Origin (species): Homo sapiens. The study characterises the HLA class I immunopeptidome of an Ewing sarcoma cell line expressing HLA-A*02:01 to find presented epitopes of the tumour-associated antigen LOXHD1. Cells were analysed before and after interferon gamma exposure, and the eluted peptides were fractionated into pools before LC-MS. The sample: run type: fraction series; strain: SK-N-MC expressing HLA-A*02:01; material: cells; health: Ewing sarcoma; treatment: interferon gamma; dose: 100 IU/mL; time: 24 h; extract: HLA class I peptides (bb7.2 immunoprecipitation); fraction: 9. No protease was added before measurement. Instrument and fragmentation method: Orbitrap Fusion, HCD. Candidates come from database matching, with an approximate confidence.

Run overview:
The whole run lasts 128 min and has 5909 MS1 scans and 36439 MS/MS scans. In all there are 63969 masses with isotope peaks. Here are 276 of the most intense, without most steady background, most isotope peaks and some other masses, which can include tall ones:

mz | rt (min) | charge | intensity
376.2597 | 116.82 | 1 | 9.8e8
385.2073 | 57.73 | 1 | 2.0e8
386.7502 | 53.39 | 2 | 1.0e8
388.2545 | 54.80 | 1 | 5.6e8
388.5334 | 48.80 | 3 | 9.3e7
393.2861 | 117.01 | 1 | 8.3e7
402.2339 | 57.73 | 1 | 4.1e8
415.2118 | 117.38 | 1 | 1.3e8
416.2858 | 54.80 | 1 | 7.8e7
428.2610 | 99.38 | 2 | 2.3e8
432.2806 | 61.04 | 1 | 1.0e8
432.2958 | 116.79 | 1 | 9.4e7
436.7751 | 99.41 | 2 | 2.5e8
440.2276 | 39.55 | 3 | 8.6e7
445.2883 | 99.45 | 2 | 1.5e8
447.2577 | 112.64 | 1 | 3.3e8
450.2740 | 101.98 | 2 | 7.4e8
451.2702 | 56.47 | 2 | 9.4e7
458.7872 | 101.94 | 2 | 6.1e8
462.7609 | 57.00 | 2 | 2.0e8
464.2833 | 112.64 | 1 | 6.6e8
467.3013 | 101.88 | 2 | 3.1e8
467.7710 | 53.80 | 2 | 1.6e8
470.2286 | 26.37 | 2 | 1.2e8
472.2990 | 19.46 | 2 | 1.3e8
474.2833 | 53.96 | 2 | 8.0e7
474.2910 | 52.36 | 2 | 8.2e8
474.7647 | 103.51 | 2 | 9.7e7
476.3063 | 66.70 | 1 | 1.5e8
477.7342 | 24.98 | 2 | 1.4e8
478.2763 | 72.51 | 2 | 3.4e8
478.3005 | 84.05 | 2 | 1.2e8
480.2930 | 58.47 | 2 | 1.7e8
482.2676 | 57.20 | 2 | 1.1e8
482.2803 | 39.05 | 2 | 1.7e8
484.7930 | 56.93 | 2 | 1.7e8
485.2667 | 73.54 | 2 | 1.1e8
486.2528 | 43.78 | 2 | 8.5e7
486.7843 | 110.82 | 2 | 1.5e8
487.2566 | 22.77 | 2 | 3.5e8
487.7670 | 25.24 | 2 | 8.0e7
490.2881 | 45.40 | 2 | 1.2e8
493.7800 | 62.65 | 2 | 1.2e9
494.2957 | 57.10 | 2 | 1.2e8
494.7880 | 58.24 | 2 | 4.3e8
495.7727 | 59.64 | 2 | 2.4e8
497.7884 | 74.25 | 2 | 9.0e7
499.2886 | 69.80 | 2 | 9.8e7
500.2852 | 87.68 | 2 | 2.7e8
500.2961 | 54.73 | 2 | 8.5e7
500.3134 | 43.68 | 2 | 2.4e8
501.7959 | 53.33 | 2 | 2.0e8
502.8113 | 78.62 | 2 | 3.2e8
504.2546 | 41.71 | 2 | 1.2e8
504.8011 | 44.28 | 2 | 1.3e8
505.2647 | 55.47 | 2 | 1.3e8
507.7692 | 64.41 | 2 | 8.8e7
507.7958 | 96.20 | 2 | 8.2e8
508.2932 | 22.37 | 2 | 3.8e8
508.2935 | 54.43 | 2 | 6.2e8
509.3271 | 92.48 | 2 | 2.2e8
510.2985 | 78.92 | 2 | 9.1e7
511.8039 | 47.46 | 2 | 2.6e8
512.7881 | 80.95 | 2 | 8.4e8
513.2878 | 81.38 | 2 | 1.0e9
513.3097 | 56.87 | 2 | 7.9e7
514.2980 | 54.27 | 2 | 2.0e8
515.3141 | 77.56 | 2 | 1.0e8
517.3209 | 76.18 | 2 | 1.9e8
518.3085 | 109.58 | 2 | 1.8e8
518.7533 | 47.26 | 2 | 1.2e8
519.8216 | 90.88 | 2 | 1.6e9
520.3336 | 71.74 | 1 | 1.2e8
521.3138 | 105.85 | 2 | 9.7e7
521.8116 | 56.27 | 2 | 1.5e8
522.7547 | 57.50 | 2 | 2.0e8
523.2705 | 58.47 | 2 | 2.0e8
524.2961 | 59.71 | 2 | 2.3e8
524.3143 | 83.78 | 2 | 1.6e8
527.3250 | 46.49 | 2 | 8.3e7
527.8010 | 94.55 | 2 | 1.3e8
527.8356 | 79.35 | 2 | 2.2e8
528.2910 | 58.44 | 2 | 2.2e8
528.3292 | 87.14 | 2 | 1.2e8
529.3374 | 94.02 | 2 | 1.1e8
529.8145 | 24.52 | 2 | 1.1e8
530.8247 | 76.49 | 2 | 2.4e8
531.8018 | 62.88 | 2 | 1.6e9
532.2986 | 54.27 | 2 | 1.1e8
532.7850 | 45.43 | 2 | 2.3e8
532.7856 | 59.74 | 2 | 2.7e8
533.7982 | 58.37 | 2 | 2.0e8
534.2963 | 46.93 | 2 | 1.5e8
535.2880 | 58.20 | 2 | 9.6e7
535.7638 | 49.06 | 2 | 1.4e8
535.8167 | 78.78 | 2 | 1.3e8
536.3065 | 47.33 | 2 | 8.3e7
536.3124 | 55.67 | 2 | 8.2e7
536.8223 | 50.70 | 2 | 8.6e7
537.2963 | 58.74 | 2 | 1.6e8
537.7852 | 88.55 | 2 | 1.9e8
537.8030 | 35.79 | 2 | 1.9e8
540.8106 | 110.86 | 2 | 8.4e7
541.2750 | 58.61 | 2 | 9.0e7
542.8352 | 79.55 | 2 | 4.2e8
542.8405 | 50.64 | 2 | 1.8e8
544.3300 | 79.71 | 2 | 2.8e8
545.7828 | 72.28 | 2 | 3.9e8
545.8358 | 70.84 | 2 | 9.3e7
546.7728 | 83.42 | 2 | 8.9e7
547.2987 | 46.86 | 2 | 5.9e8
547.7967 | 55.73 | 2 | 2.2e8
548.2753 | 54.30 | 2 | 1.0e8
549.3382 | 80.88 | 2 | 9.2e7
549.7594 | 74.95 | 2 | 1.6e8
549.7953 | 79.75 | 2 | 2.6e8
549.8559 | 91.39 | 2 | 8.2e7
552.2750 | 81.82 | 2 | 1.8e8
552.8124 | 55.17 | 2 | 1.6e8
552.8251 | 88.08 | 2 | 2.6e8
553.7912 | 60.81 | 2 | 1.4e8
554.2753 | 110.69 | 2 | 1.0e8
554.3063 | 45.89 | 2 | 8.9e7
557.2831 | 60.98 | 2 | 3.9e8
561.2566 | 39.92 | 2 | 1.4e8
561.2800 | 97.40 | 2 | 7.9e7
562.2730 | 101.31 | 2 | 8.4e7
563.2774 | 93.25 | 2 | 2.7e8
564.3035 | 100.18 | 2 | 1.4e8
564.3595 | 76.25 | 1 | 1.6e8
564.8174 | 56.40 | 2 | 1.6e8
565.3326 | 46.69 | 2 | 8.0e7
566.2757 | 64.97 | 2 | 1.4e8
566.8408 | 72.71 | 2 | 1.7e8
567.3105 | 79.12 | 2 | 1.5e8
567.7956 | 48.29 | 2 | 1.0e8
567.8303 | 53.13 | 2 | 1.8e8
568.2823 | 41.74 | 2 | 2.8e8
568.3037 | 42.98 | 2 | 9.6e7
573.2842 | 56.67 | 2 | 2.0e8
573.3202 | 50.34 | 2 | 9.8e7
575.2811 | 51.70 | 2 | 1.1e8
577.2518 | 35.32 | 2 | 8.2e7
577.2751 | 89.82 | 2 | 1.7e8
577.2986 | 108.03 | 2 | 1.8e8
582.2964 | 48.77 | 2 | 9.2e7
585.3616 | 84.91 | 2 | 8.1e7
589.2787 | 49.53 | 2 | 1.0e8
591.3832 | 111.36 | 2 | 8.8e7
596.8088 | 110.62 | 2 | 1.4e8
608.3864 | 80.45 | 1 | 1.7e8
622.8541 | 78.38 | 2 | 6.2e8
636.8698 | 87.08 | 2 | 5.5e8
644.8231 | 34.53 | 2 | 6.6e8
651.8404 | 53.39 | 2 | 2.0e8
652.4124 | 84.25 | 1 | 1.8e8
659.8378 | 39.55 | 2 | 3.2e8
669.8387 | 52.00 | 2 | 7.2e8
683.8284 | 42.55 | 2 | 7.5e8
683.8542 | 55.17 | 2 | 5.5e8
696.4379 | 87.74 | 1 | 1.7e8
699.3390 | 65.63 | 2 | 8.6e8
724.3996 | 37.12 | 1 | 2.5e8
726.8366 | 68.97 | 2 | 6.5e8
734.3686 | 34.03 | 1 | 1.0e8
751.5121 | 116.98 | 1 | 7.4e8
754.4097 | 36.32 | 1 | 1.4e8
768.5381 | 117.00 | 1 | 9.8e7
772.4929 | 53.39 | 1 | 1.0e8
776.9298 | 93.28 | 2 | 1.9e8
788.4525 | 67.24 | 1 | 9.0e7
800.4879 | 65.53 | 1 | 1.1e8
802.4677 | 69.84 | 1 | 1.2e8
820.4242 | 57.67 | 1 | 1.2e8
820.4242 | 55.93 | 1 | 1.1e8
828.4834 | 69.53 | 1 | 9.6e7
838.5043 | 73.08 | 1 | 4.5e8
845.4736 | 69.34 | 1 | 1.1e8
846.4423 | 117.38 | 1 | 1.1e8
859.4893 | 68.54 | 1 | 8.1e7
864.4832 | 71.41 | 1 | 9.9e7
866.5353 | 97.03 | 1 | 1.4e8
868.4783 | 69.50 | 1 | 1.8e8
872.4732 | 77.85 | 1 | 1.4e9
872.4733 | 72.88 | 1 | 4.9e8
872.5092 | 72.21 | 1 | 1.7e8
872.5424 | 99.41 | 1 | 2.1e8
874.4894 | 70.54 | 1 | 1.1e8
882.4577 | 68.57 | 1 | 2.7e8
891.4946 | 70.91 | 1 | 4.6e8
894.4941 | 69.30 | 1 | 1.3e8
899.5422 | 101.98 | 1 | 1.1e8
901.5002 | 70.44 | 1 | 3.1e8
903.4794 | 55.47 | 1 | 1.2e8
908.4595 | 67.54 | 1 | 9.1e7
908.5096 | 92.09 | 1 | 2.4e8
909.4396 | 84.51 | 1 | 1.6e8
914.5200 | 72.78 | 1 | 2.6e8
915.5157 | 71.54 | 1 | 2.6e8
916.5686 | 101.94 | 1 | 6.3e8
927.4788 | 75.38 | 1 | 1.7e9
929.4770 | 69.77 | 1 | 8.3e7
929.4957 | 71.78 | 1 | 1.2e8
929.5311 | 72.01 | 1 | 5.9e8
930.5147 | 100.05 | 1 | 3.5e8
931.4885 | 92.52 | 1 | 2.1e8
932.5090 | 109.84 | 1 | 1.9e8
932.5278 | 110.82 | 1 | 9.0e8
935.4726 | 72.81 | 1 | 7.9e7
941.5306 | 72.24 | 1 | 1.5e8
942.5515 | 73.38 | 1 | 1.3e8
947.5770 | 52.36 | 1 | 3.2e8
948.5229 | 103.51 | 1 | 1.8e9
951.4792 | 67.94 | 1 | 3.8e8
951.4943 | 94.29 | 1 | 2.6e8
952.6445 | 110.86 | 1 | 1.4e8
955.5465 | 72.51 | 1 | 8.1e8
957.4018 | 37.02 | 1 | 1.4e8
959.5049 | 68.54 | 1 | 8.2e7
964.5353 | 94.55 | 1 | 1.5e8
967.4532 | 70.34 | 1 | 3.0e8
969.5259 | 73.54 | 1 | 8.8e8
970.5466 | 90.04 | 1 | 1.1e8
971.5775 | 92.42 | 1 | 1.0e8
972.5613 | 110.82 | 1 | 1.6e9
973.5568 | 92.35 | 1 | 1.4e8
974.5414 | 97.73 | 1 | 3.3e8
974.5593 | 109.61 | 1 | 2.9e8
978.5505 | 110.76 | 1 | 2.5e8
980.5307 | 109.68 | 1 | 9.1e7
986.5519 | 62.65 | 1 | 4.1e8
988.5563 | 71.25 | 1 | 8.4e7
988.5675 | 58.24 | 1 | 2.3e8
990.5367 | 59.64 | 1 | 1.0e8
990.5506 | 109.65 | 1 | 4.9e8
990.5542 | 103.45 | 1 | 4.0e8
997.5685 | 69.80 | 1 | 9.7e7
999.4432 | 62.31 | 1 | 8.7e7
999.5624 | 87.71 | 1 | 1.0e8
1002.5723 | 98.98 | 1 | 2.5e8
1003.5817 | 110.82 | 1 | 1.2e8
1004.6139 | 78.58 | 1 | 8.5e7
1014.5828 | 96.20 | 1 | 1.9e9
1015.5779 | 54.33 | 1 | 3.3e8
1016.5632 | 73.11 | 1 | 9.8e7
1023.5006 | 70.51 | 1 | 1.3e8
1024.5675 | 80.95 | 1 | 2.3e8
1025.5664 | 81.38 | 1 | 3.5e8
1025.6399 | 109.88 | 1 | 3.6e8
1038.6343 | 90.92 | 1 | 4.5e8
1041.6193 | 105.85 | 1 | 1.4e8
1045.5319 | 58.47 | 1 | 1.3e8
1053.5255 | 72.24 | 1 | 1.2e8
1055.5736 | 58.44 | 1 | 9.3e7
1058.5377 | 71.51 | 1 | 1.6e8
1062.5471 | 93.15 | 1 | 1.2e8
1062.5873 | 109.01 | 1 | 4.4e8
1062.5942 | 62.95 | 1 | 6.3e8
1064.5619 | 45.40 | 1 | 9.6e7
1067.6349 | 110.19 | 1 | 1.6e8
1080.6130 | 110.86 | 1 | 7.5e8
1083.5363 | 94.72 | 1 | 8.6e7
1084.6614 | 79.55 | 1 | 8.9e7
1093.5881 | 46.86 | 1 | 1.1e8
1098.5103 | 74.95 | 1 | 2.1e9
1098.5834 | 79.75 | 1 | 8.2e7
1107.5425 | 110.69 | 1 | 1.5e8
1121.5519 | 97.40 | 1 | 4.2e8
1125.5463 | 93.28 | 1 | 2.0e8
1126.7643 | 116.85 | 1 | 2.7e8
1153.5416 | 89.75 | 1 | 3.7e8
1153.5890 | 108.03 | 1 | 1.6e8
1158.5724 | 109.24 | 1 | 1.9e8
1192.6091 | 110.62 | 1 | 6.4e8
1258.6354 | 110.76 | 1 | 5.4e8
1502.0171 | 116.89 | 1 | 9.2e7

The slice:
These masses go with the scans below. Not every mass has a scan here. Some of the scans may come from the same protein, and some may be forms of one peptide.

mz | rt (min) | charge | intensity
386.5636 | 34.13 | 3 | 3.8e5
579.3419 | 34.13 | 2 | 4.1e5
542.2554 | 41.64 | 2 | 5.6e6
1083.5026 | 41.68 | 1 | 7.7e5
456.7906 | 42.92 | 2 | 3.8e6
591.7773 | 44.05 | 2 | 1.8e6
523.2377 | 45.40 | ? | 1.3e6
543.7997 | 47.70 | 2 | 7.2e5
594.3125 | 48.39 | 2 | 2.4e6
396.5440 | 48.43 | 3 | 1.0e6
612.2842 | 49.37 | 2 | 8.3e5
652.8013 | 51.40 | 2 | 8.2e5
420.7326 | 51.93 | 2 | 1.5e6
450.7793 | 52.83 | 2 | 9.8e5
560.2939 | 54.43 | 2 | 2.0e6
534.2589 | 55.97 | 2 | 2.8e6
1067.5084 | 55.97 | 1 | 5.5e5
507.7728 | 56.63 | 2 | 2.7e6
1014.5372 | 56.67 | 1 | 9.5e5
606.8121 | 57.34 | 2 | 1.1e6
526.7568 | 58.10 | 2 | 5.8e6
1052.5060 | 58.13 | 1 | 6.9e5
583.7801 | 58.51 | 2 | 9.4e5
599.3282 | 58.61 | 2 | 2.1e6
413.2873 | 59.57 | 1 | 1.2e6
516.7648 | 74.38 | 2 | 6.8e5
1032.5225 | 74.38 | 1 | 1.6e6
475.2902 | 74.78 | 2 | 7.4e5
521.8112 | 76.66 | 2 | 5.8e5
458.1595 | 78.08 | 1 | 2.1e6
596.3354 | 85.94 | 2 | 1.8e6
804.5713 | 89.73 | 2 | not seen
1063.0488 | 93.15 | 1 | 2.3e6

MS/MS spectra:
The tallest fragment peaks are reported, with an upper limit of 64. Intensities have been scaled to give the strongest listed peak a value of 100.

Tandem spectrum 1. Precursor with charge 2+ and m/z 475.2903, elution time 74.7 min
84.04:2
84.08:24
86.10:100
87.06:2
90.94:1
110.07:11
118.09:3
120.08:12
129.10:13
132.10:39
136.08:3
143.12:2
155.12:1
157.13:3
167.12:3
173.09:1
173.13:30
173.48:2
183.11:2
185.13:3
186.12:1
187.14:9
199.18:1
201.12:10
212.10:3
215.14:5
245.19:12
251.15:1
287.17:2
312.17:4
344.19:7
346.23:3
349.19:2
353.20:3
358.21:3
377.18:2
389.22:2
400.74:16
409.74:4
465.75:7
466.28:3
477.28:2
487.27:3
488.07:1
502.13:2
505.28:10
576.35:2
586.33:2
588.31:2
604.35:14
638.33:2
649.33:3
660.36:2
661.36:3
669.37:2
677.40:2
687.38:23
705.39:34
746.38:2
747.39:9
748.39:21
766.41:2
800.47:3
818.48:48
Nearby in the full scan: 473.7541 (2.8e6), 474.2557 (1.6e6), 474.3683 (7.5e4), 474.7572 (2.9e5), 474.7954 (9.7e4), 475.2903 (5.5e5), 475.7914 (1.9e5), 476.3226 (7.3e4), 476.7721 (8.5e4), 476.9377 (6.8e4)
Possible sequences:
#1 KGTAFVTLL (confidence 0.99)
Labelled peaks:
imm K-NH3	84.08
imm L/I	86.10
imm F	120.08
y1	132.10
internal TA	173.09
internal VT-CO	173.13
internal VT-H2O	183.11
b2	186.12
internal TL-CO	187.14
internal VT	201.12
internal TL	215.14
y2	245.19
b3	287.17
b7-H2O^2	344.19
y3	346.23
b7^2	353.20
b4	358.21
internal GTAF	377.18
b8-H2O^2	400.74
b8^2	409.74
p-H2O^2	466.28
a5	477.28
b5-H2O	487.27
b5	505.28
a6	576.35
b6-H2O	586.33
b6	604.35
a7	677.40
b7-H2O	687.38
b7	705.39
b8-H2O	800.47
b8	818.48

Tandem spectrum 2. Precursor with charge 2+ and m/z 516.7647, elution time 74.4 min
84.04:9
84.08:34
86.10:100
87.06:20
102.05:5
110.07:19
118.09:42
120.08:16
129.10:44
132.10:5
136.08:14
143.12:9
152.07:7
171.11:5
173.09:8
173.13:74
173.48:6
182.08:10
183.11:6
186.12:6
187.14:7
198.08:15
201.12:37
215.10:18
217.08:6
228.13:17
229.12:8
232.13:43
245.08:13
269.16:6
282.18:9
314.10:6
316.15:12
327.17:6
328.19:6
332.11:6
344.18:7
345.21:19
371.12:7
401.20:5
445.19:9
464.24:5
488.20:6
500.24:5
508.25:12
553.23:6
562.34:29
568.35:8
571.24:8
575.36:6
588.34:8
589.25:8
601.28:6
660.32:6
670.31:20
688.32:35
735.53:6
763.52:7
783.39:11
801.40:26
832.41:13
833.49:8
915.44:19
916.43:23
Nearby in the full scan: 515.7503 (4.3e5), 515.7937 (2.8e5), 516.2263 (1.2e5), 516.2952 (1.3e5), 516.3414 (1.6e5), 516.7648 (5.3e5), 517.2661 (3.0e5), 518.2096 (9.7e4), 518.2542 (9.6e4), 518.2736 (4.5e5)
Possible sequences:
#1 SLDESGVLNV (confidence 0.99)
Labelled peaks:
imm E-H2O	84.04
imm L/I	86.10
imm N	87.06
imm E	102.05
y1	118.09
a2	173.13
b2-H2O	183.11
b2	201.12
y2-NH3	215.10
internal ES	217.08
internal LN	228.13
internal LD	229.12
y2	232.13
internal DE	245.08
internal DES-H2O	314.10
b3	316.15
y3-NH3	328.19
internal DES	332.11
y3	345.21
b4	445.19
p-NH3^2	508.25
b6-H2O	571.24
y6	588.34
b6	589.25
a7	660.32
b7-H2O	670.31
b7	688.32
b8-H2O	783.39
b8	801.40
y8	832.41
b9	915.44

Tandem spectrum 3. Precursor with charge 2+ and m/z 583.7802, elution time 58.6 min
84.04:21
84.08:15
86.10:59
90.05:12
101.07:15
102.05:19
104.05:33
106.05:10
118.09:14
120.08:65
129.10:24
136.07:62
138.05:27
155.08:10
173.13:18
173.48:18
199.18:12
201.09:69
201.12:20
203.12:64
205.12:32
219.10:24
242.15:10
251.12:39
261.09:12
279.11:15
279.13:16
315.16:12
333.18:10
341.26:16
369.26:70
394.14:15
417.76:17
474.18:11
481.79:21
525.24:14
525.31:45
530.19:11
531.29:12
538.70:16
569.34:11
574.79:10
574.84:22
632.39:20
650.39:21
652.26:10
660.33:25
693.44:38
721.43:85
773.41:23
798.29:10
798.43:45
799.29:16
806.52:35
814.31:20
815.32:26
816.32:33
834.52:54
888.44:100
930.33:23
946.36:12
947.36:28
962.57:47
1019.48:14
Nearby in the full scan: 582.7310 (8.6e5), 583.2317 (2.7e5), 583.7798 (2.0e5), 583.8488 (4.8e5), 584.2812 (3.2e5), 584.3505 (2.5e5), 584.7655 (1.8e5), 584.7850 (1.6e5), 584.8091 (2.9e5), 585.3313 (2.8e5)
Possible sequences:
#1 FMDIEREQV (confidence 0.99)
Labelled peaks:
imm E-H2O	84.04
imm L/I	86.10
imm Q	101.07
imm E	102.05
imm M	104.05
y1	118.09
imm F	120.08
a2	251.12
b2	279.11
b3	394.14
b8^2	525.24
y4	531.29
y5	660.33
y6	773.41
y7	888.44
y8	1019.48
Probable co-eluting peptide: RVLPPSALQSV (2+), giving y2 205.12, y3 333.18, b3 369.26, b6 650.39, b7 721.43, y8 798.43, b8 834.52, b9 962.57

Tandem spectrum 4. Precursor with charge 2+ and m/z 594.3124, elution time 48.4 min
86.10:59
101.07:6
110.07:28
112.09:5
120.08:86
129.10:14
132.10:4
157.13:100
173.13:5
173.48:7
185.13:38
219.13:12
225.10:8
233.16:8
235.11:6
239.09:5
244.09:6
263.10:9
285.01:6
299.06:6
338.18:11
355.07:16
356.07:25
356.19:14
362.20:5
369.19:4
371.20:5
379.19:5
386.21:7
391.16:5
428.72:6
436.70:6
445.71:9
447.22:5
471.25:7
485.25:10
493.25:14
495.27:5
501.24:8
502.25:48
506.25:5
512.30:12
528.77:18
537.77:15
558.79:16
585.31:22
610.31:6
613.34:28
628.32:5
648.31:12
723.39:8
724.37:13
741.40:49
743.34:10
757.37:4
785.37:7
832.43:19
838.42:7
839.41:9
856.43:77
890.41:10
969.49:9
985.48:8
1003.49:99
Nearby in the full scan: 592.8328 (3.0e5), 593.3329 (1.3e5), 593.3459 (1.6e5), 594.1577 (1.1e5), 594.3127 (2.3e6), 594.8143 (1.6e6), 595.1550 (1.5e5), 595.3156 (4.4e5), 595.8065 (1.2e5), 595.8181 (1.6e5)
Possible sequences:
#1 ALFDQTRHSL (confidence 0.99)
Labelled peaks:
imm L/I	86.10
imm Q	101.07
imm H	110.07
imm R-NH3	112.09
imm F	120.08
y1	132.10
a2	157.13
b2	185.13
y2	219.13
internal HS	225.10
internal FD-CO	235.11
internal DQ	244.09
internal FD	263.10
y3-H2O	338.18
y3	356.19
y6-H2O^2	362.20
y6^2	371.20
internal QTR	386.21
internal FDQ	391.16
y7^2	428.72
b4	447.22
b8^2	485.25
y8-H2O^2	493.25
y4-NH3	495.27
internal DQTR	501.24
y8^2	502.25
y4	512.30
b9^2	528.77
y9^2	558.79
p-H2O^2	585.31
y5	613.34
y6-H2O	723.39
y6-NH3	724.37
y6	741.40
b7	832.43
y7-H2O	838.42
y7-NH3	839.41
y7	856.43
b8	969.49
y8-H2O	985.48
y8	1003.49

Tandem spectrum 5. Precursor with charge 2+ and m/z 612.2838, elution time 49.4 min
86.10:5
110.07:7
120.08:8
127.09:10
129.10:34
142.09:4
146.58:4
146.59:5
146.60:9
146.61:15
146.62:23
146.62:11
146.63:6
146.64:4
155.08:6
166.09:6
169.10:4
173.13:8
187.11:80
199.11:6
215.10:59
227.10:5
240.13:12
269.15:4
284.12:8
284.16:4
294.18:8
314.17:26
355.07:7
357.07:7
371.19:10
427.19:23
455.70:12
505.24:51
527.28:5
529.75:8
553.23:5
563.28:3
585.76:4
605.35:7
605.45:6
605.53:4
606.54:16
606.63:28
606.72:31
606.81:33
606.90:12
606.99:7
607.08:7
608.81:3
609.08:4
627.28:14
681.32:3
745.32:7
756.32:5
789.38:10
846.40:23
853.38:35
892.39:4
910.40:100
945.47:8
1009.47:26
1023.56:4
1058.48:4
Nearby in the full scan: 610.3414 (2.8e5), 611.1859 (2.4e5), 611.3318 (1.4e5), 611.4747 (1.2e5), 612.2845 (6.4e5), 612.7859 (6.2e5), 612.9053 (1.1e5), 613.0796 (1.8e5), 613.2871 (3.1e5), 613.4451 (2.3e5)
Possible sequences:
#1 DVVGPEGM[+15.9949]EKF (confidence 0.99)
Labelled peaks:
imm F	120.08
internal GP-CO	127.09
internal GP	155.08
y1	166.09
a2	187.11
internal PE-CO	199.11
b2	215.10
internal PE	227.10
internal GPE	284.12
y2	294.18
b3	314.17
b4	371.19
y7^2	427.19
y8^2	455.70
y9^2	505.24
b10^2	529.75
y5-CH4SO	563.28
y5	627.28
y6	756.32
y7-CH4SO	789.38
y8-CH4SO	846.40
y7	853.38
y8-H2O	892.39
y8	910.40
y9-CH4SO	945.47
y9	1009.47
b10	1058.48

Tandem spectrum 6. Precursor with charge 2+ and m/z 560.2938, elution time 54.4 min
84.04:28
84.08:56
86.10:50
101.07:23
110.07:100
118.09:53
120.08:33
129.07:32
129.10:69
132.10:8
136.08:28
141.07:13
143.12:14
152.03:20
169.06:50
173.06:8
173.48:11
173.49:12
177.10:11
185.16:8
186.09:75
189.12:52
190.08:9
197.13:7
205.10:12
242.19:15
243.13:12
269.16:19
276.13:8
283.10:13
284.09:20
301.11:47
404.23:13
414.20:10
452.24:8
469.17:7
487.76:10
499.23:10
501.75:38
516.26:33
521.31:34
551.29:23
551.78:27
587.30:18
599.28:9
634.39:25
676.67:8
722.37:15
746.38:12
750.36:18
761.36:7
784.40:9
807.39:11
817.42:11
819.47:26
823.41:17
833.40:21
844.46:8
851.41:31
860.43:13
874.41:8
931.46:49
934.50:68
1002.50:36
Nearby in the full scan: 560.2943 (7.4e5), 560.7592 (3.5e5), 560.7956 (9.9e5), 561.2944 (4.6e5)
Possible sequences:
#1 GQDGQLKGFAV (confidence 0.99)
Labelled peaks:
imm Q-NH3	84.04
imm K-NH3	84.08
imm L/I	86.10
imm Q	101.07
y1	118.09
imm F	120.08
b2-NH3	169.06
internal DG	173.06
internal GF-CO	177.10
b2	186.09
y2	189.12
internal GF	205.10
internal LK	242.19
internal GFA	276.13
b3-H2O	283.10
b3-NH3	284.09
b3	301.11
internal KGFA	404.23
internal DGQL	414.20
b5-NH3	469.17
b10^2	501.75
y5	521.31
p-H2O^2	551.29
p-NH3^2	551.78
b6	599.28
y6	634.39
b8	784.40
y8	819.47
b9	931.46
y9	934.50
b10	1002.50
Probable co-eluting peptide: RMIDAYTHL (2+), giving y1 132.10, y2 269.16, b4 516.26, b5 587.30, b6 750.36, b7 851.41

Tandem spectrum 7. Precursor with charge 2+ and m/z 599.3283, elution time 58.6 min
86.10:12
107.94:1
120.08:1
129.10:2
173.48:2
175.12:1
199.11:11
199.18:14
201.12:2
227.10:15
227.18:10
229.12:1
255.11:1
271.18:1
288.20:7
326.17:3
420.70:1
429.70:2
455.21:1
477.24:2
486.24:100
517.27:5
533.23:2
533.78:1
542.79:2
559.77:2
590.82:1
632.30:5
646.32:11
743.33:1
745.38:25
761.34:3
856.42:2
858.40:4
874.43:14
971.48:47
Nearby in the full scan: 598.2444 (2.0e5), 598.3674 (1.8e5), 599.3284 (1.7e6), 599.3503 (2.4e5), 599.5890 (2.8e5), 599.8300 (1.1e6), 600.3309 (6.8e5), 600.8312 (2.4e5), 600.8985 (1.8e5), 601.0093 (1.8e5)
Possible sequences:
#1 ILPEVENDRL (confidence 0.99)
Labelled peaks:
imm L/I	86.10
internal PE-CO	199.11
a2	199.18
internal EV-CO	201.12
internal PE	227.10
b2	227.18
internal EV	229.12
y2-NH3	271.18
y2	288.20
internal PEV	326.17
internal PEVE	455.21
y8-H2O^2	477.24
y8^2	486.24
y4	517.27
b9^2	533.78
y9^2	542.79
p-NH3^2	590.82
y5	646.32
y6	745.38
y7-H2O	856.42
y7	874.43
y8	971.48

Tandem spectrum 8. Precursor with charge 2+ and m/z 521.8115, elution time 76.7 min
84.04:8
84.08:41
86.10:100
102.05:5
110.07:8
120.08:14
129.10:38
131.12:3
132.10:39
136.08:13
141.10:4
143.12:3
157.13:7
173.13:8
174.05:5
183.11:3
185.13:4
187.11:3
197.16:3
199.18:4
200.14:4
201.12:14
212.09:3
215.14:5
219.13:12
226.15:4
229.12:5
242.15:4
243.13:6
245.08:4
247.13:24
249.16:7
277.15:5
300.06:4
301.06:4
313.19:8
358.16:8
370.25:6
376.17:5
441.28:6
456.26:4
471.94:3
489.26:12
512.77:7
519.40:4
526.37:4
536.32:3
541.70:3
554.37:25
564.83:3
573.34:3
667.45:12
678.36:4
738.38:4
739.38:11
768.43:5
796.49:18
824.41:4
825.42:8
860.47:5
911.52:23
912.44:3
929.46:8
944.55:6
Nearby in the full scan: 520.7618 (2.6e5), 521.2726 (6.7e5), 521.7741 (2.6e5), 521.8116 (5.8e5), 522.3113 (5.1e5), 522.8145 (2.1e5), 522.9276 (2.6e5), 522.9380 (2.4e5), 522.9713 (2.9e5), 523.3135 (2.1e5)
Possible sequences:
#1 KLQAILEDI (confidence 0.99)
Labelled peaks:
imm E-H2O	84.04
imm K-NH3	84.08
imm L/I	86.10
imm E	102.05
y1	132.10
internal AI-CO	157.13
internal AI	185.13
internal LE-CO	215.14
y2-H2O	229.12
internal LQ	242.15
internal LE	243.13
internal ED	245.08
y2	247.13
internal LQA	313.19
y3-H2O	358.16
b3	370.25
y3	376.17
b4	441.28
b8^2	456.26
y4	489.26
a5	526.37
b5	554.37
b6	667.45
b7	796.49
b8	911.52

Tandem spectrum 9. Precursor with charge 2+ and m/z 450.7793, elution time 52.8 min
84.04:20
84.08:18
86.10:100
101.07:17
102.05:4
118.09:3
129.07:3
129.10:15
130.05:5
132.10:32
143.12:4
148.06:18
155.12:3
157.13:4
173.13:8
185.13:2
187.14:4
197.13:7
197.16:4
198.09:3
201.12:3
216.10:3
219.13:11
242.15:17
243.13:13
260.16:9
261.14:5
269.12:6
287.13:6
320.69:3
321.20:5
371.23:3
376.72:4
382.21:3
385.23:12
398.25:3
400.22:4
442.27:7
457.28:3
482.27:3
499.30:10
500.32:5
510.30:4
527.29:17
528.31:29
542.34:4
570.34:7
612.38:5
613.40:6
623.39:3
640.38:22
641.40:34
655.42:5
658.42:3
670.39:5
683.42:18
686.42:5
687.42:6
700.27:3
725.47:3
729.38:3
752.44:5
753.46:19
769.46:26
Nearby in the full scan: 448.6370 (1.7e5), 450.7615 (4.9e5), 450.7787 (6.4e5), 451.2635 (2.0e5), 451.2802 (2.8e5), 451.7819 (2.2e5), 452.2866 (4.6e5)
Possible sequences:
#1 KIGGTAIQL (confidence 0.85)
Labelled peaks:
imm Q-NH3	84.04
imm K-NH3	84.08
imm L/I	86.10
imm Q	101.07
y1	132.10
internal AI-CO	157.13
internal AI	185.13
internal GGT-H2O	198.09
internal GGT	216.10
y2-H2O	242.15
y2-NH3	243.13
y2	260.16
internal GGTA	287.13
b7^2	321.20
b8-NH3^2	376.72
b8^2	385.23
p-NH3^2	442.27
b5	457.28
a6	500.32
b6-H2O	510.30
b6	528.31
a7	613.40
b7-H2O	623.39
b7	641.40
b8	769.46

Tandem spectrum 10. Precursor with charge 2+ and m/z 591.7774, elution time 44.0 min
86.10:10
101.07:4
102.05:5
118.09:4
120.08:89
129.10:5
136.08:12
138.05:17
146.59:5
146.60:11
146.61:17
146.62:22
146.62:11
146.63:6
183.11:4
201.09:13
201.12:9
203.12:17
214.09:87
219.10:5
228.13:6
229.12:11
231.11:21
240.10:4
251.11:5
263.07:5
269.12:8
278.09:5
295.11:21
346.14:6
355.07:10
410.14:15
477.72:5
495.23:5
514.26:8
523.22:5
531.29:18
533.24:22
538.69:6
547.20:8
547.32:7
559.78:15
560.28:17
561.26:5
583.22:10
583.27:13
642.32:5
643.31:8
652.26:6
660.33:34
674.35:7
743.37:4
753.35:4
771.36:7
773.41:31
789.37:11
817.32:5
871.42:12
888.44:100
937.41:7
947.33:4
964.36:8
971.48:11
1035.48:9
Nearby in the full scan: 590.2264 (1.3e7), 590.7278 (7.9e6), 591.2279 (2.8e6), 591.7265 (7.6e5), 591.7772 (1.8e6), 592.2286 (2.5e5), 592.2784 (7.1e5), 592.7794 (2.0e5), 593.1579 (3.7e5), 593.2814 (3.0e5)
Compared with scan 3, this peptide measures about 15.99 Da heavier. Shared peaks include that scan's y1, y4, y5, y6 and y7. Moved by the same mass, divided by the ion's charge: scan 3's b2 to 295.11, b3 to 410.14, b8^2 to 533.24, y8 to 1035.48.
Possible sequences:
#1 FM[+15.9949]DIEREQV (confidence 0.99)
Labelled peaks:
imm L/I	86.10
imm Q	101.07
imm E	102.05
y1	118.09
imm F	120.08
y2-H2O	228.13
y2-NH3	229.12
b2-CH4SO	231.11
internal M[+15.9949]D	263.07
b2	295.11
b3-CH4SO	346.14
b3	410.14
a4	495.23
y4-NH3	514.26
b4	523.22
y4	531.29
b8^2	533.24
p-CH4SO^2	559.78
p-CH4SO^2 13C	560.28
p-NH3^2	583.27
y5-H2O	642.32
y5-NH3	643.31
b5	652.26
y5	660.33
y6	773.41
y7-NH3	871.42
y7	888.44
b7	937.41
y8-CH4SO	971.48
y8	1035.48

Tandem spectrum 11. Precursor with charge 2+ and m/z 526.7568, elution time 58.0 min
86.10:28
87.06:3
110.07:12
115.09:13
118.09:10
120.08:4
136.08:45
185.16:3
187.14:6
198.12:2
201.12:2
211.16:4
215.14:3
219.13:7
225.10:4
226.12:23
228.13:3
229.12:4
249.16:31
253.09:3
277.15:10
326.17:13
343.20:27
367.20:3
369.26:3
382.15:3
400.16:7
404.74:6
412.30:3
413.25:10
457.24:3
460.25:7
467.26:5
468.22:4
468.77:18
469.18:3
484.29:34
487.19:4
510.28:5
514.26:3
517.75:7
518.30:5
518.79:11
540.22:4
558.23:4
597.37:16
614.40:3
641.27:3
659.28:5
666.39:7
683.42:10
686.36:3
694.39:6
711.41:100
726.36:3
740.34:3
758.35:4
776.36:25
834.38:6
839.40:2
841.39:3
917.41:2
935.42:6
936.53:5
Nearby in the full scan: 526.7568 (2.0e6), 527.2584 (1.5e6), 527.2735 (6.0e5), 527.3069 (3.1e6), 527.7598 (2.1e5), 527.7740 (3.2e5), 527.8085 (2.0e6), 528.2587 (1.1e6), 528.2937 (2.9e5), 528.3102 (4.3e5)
Possible sequences:
#1 YIFDHSATV (confidence 0.99)
Labelled peaks:
imm L/I	86.10
imm H	110.07
y1	118.09
imm F	120.08
imm Y	136.08
y2-H2O	201.12
y2	219.13
a2	249.16
b2	277.15
internal FDH	400.16
b8^2	468.22
internal FDHS	487.19
y5	514.26
p-H2O^2	517.75
y7-H2O	758.35
y7	776.36
b7	834.38
b8-H2O	917.41
b8	935.42
Probable co-eluting peptide: RVLDINPQV (2+), giving y3 343.20, b3 369.26, y4 457.24, b4 484.29, b5 597.37, b6 711.41, b8 936.53

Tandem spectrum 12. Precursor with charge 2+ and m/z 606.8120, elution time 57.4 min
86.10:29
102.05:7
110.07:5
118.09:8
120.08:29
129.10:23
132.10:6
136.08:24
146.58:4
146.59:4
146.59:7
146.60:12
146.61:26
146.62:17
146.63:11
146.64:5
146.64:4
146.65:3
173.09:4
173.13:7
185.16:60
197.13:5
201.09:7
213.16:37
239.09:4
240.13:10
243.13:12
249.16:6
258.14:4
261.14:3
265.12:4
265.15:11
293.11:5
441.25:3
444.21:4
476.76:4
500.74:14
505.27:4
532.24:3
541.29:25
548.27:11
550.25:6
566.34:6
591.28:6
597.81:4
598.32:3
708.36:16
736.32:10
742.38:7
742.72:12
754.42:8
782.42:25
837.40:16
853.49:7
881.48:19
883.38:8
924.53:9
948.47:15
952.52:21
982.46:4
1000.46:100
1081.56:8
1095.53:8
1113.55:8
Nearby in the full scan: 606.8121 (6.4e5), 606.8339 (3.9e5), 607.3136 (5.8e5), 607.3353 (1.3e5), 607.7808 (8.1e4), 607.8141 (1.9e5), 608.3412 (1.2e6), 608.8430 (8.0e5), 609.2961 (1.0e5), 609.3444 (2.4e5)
Possible sequences:
#1 VLYEKEGEFV (confidence 0.99)
Labelled peaks:
imm L/I	86.10
imm E	102.05
y1	118.09
imm F	120.08
imm Y	136.08
a2	185.16
b2	213.16
internal EK-H2O	240.13
internal EK	258.14
internal YE-CO	265.12
y2	265.15
internal YE	293.11
internal EKEG	444.21
y8^2	500.74
b4	505.27
b9^2	548.27
internal YEKE	550.25
y6	708.36
y7	837.40
b8	948.47
y8-H2O	982.46
y8	1000.46
b9	1095.53
y9	1113.55

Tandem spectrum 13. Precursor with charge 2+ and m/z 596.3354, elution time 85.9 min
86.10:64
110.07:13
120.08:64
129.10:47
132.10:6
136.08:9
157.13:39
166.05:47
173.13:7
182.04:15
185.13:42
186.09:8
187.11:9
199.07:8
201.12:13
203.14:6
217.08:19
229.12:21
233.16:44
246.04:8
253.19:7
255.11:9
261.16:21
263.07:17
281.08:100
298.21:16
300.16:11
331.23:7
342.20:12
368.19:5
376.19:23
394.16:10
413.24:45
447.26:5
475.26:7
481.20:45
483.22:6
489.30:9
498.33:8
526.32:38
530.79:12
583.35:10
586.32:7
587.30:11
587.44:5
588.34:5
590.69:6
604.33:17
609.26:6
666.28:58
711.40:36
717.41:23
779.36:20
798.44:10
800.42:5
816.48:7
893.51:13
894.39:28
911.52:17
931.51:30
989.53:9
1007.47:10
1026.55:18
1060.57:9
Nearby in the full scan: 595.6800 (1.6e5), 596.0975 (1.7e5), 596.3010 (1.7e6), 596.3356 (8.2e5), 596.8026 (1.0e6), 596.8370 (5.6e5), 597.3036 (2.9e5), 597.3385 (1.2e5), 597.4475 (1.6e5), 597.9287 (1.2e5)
Possible sequences:
#1 FLDVLDGTKAL (confidence 0.99)
Labelled peaks:
imm L/I	86.10
imm F	120.08
y1	132.10
y2	203.14
a2	233.16
b2	261.16
y3	331.23
b3	376.19
a4	447.26
b4	475.26
y5	489.30
b10^2	530.79
y6-H2O	586.32
b5	588.34
y6	604.33
y7	717.41
y8	816.48
y9	931.51
b9	989.53
b10	1060.57
Probable co-eluting peptide: ALIDLGQSIDM[+15.9949] (2+), giving y1 166.05, b2 185.13, y2 281.08, b3 298.21, y3 394.16, b4 413.24, y4 481.20, b5 526.32, b6 583.35, y5 609.26, y6 666.28, b7 711.40, y7 779.36, b8 798.44, y8 894.39, b9 911.52, y9 1007.47, b10 1026.55

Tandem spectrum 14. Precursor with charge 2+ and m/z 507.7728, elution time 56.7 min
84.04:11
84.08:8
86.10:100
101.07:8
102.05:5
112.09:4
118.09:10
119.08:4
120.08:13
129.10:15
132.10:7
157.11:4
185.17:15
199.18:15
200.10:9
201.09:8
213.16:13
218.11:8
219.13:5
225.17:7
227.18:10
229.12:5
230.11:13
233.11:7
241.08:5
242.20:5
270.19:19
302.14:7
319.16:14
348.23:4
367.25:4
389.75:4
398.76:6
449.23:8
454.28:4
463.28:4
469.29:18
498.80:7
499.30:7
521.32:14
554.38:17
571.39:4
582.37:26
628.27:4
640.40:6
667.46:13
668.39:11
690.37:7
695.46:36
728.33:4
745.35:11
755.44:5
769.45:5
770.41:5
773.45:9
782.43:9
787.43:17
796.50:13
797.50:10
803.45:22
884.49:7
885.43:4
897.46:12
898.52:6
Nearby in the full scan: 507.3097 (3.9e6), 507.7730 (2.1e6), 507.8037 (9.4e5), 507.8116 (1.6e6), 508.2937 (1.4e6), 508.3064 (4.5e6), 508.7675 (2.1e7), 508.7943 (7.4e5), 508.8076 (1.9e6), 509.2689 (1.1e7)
Possible sequences:
#1 RLPPGFNDV (confidence 0.99)
Labelled peaks:
imm L/I	86.10
imm R-NH3	112.09
y1	118.09
imm F	120.08
y2	233.11
a2	242.20
b2	270.19
b3	367.25
b8^2	449.23
b5	521.32
internal PPGFND	628.27
a6	640.40
b6	668.39
y7-NH3	728.33
y7	745.35
b7	782.43
b8	897.46
Probable co-eluting peptide: RLAQLITQA (2+), giving y2 218.11, y3 319.16, b4 469.29, b5 582.37, b6 695.46, b7 796.50

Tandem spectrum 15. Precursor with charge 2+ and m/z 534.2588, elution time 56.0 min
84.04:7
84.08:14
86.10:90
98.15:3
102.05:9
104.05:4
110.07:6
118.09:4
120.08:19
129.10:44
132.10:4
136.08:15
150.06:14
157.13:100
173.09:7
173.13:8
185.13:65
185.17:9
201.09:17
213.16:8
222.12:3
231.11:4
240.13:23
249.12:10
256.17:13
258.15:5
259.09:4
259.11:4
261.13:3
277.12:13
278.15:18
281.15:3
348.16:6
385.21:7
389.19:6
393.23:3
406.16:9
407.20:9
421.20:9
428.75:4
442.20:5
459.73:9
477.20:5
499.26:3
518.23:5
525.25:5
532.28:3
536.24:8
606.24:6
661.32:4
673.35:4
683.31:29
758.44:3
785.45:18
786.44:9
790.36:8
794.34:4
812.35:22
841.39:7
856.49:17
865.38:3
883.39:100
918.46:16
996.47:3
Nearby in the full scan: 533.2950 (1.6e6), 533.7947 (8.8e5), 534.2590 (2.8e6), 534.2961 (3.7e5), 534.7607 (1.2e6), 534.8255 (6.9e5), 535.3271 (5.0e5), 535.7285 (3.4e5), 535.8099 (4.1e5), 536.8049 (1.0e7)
Possible sequences:
#1 ALAEFEEKM (confidence 0.99)
Labelled peaks:
imm E-H2O	84.04
imm K-NH3	84.08
imm L/I	86.10
imm E	102.05
imm M	104.05
imm F	120.08
y1	150.06
a2	157.13
internal AE-CO	173.09
b2	185.13
internal AE	201.09
internal EK-H2O	240.13
internal EF-CO	249.12
b3	256.17
internal EK	258.15
internal EE	259.09
internal EF-H2O	259.11
y2-NH3	261.13
internal EF	277.12
y2	278.15
internal AEF	348.16
b4	385.21
y3-H2O	389.19
internal EFE	406.16
y3	407.20
y7^2	442.20
b8^2	459.73
internal AEFE	477.20
y4-H2O	518.23
p-H2O^2	525.25
b5	532.28
y4	536.24
b6	661.32
y5	683.31
b7	790.36
y6-H2O	794.34
y6	812.35
y7-H2O	865.38
y7	883.39
b8	918.46
y8	996.47

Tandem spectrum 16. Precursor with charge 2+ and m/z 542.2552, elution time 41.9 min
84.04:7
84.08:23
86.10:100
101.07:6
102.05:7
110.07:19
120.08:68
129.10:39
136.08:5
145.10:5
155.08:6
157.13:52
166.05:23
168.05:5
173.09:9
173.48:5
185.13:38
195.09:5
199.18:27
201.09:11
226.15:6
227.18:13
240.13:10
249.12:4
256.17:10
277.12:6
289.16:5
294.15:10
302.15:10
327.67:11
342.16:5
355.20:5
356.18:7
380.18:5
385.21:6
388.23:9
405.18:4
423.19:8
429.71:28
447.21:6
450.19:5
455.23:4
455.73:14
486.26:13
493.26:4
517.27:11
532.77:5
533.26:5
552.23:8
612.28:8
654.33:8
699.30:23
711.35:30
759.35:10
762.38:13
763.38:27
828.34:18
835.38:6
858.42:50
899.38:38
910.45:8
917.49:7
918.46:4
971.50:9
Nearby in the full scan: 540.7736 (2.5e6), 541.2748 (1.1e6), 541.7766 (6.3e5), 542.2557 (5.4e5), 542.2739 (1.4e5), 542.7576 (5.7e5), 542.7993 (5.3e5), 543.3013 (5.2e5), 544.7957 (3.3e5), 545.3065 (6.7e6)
Compared with scan 15, this peptide measures about 15.99 Da heavier. Recurring here: scan 15's b2, b3, b4 and b8. Shifted by that mass: that scan's y1 to 166.05, y2 to 294.15, y3 to 423.19, y4 to 552.23, y5 to 699.30.
Possible sequences:
#1 ALAEFEEKM[+15.9949] (confidence 0.99)
Labelled peaks:
imm E-H2O	84.04
imm K-NH3	84.08
imm L/I	86.10
imm E	102.05
imm F	120.08
a2	157.13
y1	166.05
internal AE-CO	173.09
b2	185.13
internal AE	201.09
b3	256.17
y2-NH3	277.12
y2	294.15
b4	385.21
y3-H2O	405.18
y3	423.19
y7^2	450.19
y4	552.23
y5	699.30
y6	828.34
y7-CH4SO	835.38
y7	899.38
b8	918.46
Probable co-eluting peptide: ILFGHENRV (2+), giving b2 227.18, y3 388.23, y4 517.27, y5 654.33, y6 711.35, y7 858.42, y8 971.50

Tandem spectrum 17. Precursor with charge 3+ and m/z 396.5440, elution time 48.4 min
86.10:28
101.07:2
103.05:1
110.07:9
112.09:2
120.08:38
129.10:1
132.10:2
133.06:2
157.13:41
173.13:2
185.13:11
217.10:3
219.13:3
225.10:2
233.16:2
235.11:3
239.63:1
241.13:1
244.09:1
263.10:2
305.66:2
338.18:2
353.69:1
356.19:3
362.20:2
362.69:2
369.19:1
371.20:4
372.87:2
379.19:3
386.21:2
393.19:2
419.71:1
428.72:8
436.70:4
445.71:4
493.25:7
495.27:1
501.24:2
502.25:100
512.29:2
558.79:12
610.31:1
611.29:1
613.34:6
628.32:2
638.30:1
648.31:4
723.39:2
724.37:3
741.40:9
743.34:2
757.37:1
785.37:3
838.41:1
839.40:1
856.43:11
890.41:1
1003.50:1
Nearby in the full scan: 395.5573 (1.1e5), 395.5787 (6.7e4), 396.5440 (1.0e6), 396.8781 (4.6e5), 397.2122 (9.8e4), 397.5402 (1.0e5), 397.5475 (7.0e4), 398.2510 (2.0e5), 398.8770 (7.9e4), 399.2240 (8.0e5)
The same neutral mass as scan 4, at another charge and at about the same time. The peaks in common include scan 4's y5, y6, y6^2, y7, y7^2, y8, y8^2 and y9^2.
Possible sequences:
#1 ALFDQTRHSL (confidence 0.99)
Labelled peaks:
imm L/I	86.10
imm Q	101.07
imm H	110.07
imm R-NH3	112.09
imm F	120.08
y1	132.10
a2	157.13
b2	185.13
y2	219.13
internal HS	225.10
internal FD-CO	235.11
internal DQ	244.09
internal FD	263.10
y3-H2O	338.18
y3	356.19
y6-H2O^2	362.20
y6-NH3^2	362.69
y6^2	371.20
y9^3	372.87
internal QTR	386.21
y7-H2O^2	419.71
y7^2	428.72
y8-H2O^2	493.25
internal DQTR	501.24
y8^2	502.25
y4	512.29
y9^2	558.79
y5	613.34
y6-H2O	723.39
y6-NH3	724.37
y6	741.40
y7-H2O	838.41
y7-NH3	839.40
y7	856.43
y8	1003.50

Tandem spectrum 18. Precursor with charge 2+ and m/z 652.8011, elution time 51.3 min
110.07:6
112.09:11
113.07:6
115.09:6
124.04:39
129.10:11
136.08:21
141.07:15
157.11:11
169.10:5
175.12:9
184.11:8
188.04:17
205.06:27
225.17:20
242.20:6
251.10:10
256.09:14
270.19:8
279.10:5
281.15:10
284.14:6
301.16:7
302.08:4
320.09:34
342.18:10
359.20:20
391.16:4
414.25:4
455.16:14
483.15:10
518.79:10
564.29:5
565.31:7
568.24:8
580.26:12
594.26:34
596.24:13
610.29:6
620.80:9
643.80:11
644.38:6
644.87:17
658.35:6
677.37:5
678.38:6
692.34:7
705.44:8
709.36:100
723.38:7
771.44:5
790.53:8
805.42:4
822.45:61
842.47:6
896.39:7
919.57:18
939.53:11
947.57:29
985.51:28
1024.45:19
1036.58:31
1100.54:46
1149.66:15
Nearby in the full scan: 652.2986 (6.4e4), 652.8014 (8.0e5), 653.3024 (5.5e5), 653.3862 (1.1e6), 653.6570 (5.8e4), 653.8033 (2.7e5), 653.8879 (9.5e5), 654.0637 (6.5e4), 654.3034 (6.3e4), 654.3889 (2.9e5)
Possible sequences:
#1 GM[+15.9949]DYLGSRQYV (confidence 0.99)
Labelled peaks:
imm R-NH3	112.09
imm Y	136.08
b2-CH4SO	141.07
b2	205.06
internal DY-CO	251.10
b3-CH4SO	256.09
internal DY	279.10
y2	281.15
internal GSR	301.16
b3-H2O	302.08
b3	320.09
internal LGSR	414.25
a4	455.16
b4	483.15
y4	565.31
a5	568.24
b10^2	594.26
b5	596.24
p-CH4SO^2	620.80
p-H2O^2	643.80
y6-NH3	692.34
y6	709.36
y7-NH3	805.42
y7	822.45
b8	896.39
y8	985.51
b9	1024.45
y9	1100.54

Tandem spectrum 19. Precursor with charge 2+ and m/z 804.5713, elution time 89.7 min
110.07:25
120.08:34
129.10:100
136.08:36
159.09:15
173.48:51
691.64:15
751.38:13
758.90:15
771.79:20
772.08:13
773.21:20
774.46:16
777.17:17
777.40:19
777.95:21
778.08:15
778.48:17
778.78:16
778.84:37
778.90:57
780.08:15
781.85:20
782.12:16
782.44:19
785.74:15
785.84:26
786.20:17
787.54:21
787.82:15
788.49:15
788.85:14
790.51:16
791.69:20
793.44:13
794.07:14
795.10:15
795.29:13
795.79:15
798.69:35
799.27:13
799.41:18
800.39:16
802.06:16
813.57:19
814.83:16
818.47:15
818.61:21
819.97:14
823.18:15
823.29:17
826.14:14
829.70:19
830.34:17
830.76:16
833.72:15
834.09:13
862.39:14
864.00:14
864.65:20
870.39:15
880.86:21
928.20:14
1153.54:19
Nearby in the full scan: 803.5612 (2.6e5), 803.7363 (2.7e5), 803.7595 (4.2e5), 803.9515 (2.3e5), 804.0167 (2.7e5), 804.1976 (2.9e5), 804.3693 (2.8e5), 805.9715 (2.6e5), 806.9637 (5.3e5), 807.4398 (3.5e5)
Possible sequences: none found

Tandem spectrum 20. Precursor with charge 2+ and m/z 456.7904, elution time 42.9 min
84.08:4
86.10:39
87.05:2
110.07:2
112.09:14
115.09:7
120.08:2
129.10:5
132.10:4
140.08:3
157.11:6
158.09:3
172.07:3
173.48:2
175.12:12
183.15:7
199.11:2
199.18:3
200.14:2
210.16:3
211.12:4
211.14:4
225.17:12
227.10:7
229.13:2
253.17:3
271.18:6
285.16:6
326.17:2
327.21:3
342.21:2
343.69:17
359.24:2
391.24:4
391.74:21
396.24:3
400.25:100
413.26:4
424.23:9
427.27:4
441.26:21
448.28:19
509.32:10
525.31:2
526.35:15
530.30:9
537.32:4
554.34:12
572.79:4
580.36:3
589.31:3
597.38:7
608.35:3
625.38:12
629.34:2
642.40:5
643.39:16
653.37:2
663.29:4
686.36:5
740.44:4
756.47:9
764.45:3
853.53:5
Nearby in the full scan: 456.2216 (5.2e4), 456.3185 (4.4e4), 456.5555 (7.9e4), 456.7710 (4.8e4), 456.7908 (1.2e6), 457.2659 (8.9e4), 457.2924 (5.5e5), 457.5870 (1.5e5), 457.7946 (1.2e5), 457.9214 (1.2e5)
Possible sequences: unassigned

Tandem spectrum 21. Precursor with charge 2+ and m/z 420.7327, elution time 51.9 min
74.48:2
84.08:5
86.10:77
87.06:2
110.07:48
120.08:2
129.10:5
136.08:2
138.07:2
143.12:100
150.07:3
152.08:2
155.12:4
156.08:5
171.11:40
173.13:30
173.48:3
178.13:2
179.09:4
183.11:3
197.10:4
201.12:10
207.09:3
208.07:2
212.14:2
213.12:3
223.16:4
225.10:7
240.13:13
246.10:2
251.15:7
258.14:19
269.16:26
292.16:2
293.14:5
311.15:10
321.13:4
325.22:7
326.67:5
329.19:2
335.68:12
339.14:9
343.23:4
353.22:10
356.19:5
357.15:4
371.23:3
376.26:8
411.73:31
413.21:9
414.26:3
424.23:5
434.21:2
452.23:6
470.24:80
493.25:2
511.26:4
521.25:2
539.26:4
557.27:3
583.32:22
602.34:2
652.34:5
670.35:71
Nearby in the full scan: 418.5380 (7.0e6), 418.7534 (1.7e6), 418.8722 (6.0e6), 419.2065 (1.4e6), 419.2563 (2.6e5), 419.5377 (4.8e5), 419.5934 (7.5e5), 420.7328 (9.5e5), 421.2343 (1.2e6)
Possible sequences:
#1 GLSLGGSHL (confidence 0.99)
Labelled peaks:
imm L/I	86.10
imm H	110.07
a2	143.12
b2	171.11
internal LS-CO	173.13
internal LS-H2O	183.11
internal SH-CO	197.10
internal LS	201.12
internal SH-H2O	207.09
internal SH	225.10
b3-H2O	240.13
y2-H2O	251.15
b3	258.14
y2	269.16
y6^2	292.16
y7-H2O^2	326.67
y7^2	335.68
internal GGSH	339.14
a4	343.23
b4-H2O	353.22
y3	356.19
b4	371.23
p-H2O^2	411.73
y4	413.21
y5-H2O	452.23
y5	470.24
y6	583.32
y7-H2O	652.34
y7	670.35

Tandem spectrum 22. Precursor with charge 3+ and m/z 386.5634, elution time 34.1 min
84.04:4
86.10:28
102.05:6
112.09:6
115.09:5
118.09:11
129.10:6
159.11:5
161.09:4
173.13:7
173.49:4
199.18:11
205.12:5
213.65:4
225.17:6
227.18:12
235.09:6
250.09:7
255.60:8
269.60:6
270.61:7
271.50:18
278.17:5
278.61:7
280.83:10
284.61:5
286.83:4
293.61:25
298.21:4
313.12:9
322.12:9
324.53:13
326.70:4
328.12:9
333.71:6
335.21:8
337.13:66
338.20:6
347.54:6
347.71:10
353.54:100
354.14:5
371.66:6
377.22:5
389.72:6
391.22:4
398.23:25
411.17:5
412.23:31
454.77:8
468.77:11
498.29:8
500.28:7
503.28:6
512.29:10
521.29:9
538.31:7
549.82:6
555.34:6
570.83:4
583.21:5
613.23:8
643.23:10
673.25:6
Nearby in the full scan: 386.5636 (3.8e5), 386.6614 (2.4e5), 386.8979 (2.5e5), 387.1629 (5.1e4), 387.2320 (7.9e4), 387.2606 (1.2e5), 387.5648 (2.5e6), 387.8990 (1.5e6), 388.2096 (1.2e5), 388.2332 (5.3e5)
Possible sequences:
#1 RLRERELSV (confidence 0.90)
Labelled peaks:
imm E-H2O	84.04
imm L/I	86.10
imm E	102.05
imm R-NH3	112.09
y1	118.09
y2	205.12
b3^2	213.65
b4^2	278.17
b5-NH3^2	347.71
b6-NH3^2	412.23
b7-NH3^2	468.77
b8-NH3^2	512.29
b4-NH3	538.31
b4	555.34

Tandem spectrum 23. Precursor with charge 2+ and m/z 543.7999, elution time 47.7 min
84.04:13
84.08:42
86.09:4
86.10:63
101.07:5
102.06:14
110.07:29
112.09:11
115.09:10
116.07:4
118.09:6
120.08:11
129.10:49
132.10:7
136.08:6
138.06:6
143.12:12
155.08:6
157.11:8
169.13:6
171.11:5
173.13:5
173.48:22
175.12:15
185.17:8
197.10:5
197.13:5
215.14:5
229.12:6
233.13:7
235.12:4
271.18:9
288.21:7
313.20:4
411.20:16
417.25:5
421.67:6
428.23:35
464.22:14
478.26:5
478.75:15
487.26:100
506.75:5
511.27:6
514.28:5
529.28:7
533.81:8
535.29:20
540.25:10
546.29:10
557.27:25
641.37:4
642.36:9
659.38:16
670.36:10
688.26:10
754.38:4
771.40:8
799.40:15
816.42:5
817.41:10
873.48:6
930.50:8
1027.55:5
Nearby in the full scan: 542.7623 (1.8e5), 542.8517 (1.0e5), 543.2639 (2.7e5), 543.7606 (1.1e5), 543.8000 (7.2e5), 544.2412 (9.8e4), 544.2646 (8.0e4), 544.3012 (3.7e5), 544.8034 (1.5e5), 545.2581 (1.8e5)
Possible sequences:
#1 RGVDELERL (confidence 0.99)
Labelled peaks:
imm E-H2O	84.04
imm L/I	86.10
imm E	102.06
imm R-NH3	112.09
y1	132.10
b2-NH3	197.10
y2-NH3	271.18
y2	288.21
b3	313.20
b4-NH3	411.20
y3	417.25
b4	428.23
b8^2	478.26
a5	529.28
p-NH3^2	535.29
b5-NH3	540.25
b5	557.27
y5-H2O	641.37
a6	642.36
y5	659.38
b6	670.36
a7	771.40
b7	799.40
y7	873.48
y8	930.50

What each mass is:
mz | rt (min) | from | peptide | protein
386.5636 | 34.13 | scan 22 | RLRERELSV | RAVER1
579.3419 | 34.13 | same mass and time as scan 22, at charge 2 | RLRERELSV | RAVER1
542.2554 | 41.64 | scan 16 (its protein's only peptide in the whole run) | ALAEFEEKM[+15.9949] | FAM133A (or a close relative) (rests on one peptide)
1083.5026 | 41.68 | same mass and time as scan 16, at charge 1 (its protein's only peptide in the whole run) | ALAEFEEKM[+15.9949] | FAM133A (or a close relative) (rests on one peptide)
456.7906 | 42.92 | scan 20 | unassigned | -
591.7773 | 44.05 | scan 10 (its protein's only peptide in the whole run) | FM[+15.9949]DIEREQV | CCDC15 (rests on one peptide)
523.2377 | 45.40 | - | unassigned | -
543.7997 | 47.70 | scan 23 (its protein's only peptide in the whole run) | RGVDELERL | TCEAL8 (rests on one peptide)
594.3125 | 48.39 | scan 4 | ALFDQTRHSL | NUP188
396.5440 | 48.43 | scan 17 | ALFDQTRHSL | NUP188
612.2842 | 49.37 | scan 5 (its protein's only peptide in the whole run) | DVVGPEGM[+15.9949]EKF | DCUN1D4 (rests on one peptide)
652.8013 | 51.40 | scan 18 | GM[+15.9949]DYLGSRQYV | JAK1
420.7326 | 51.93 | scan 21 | GLSLGGSHL | RAVER1
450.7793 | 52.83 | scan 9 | KIGGTAIQL | NUP188
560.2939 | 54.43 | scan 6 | GQDGQLKGFAV | RAVER1
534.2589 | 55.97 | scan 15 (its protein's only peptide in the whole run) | ALAEFEEKM | FAM133A (or a close relative) (rests on one peptide)
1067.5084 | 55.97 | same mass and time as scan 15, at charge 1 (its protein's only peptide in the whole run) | ALAEFEEKM | FAM133A (or a close relative) (rests on one peptide)
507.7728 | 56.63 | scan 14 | RLPPGFNDV | RAVER1
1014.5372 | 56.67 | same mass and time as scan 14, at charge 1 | RLPPGFNDV | RAVER1
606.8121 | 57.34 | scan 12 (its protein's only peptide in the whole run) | VLYEKEGEFV | PA2G4 (rests on one peptide)
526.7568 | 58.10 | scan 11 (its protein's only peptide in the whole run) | YIFDHSATV | RP2 (rests on one peptide)
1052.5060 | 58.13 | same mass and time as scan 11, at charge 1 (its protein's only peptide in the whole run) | YIFDHSATV | RP2 (rests on one peptide)
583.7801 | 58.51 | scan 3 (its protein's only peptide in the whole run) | FMDIEREQV | CCDC15 (rests on one peptide)
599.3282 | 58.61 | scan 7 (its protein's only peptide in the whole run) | ILPEVENDRL | RNF19A (rests on one peptide)
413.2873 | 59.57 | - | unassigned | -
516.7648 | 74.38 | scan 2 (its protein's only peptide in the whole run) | SLDESGVLNV | DYNC2I1 (rests on one peptide)
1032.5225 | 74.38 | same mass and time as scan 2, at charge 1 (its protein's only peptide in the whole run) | SLDESGVLNV | DYNC2I1 (rests on one peptide)
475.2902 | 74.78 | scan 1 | KGTAFVTLL | RAVER1
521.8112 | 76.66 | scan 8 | KLQAILEDI | EPRS1
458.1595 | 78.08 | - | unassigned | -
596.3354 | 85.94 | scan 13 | FLDVLDGTKAL | NUP188
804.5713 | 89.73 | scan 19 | unassigned | -
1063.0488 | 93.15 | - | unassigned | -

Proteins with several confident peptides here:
- Scans 1, 6, 14, 21 and 22: 5 peptides of Ribonucleoprotein PTB-binding 1 (RAVER1, Q8IY67). These scans cover residues 93-101, 117-125, 227-235, 256-266 and 284-292 of its 606 residues.
- Scans 4, 9, 13 and 17: 3 peptides of Nucleoporin NUP188 (NUP188, Q5SRE5). These scans cover residues 344-352, 1133-1143 and 1244-1253 of its 1749 residues.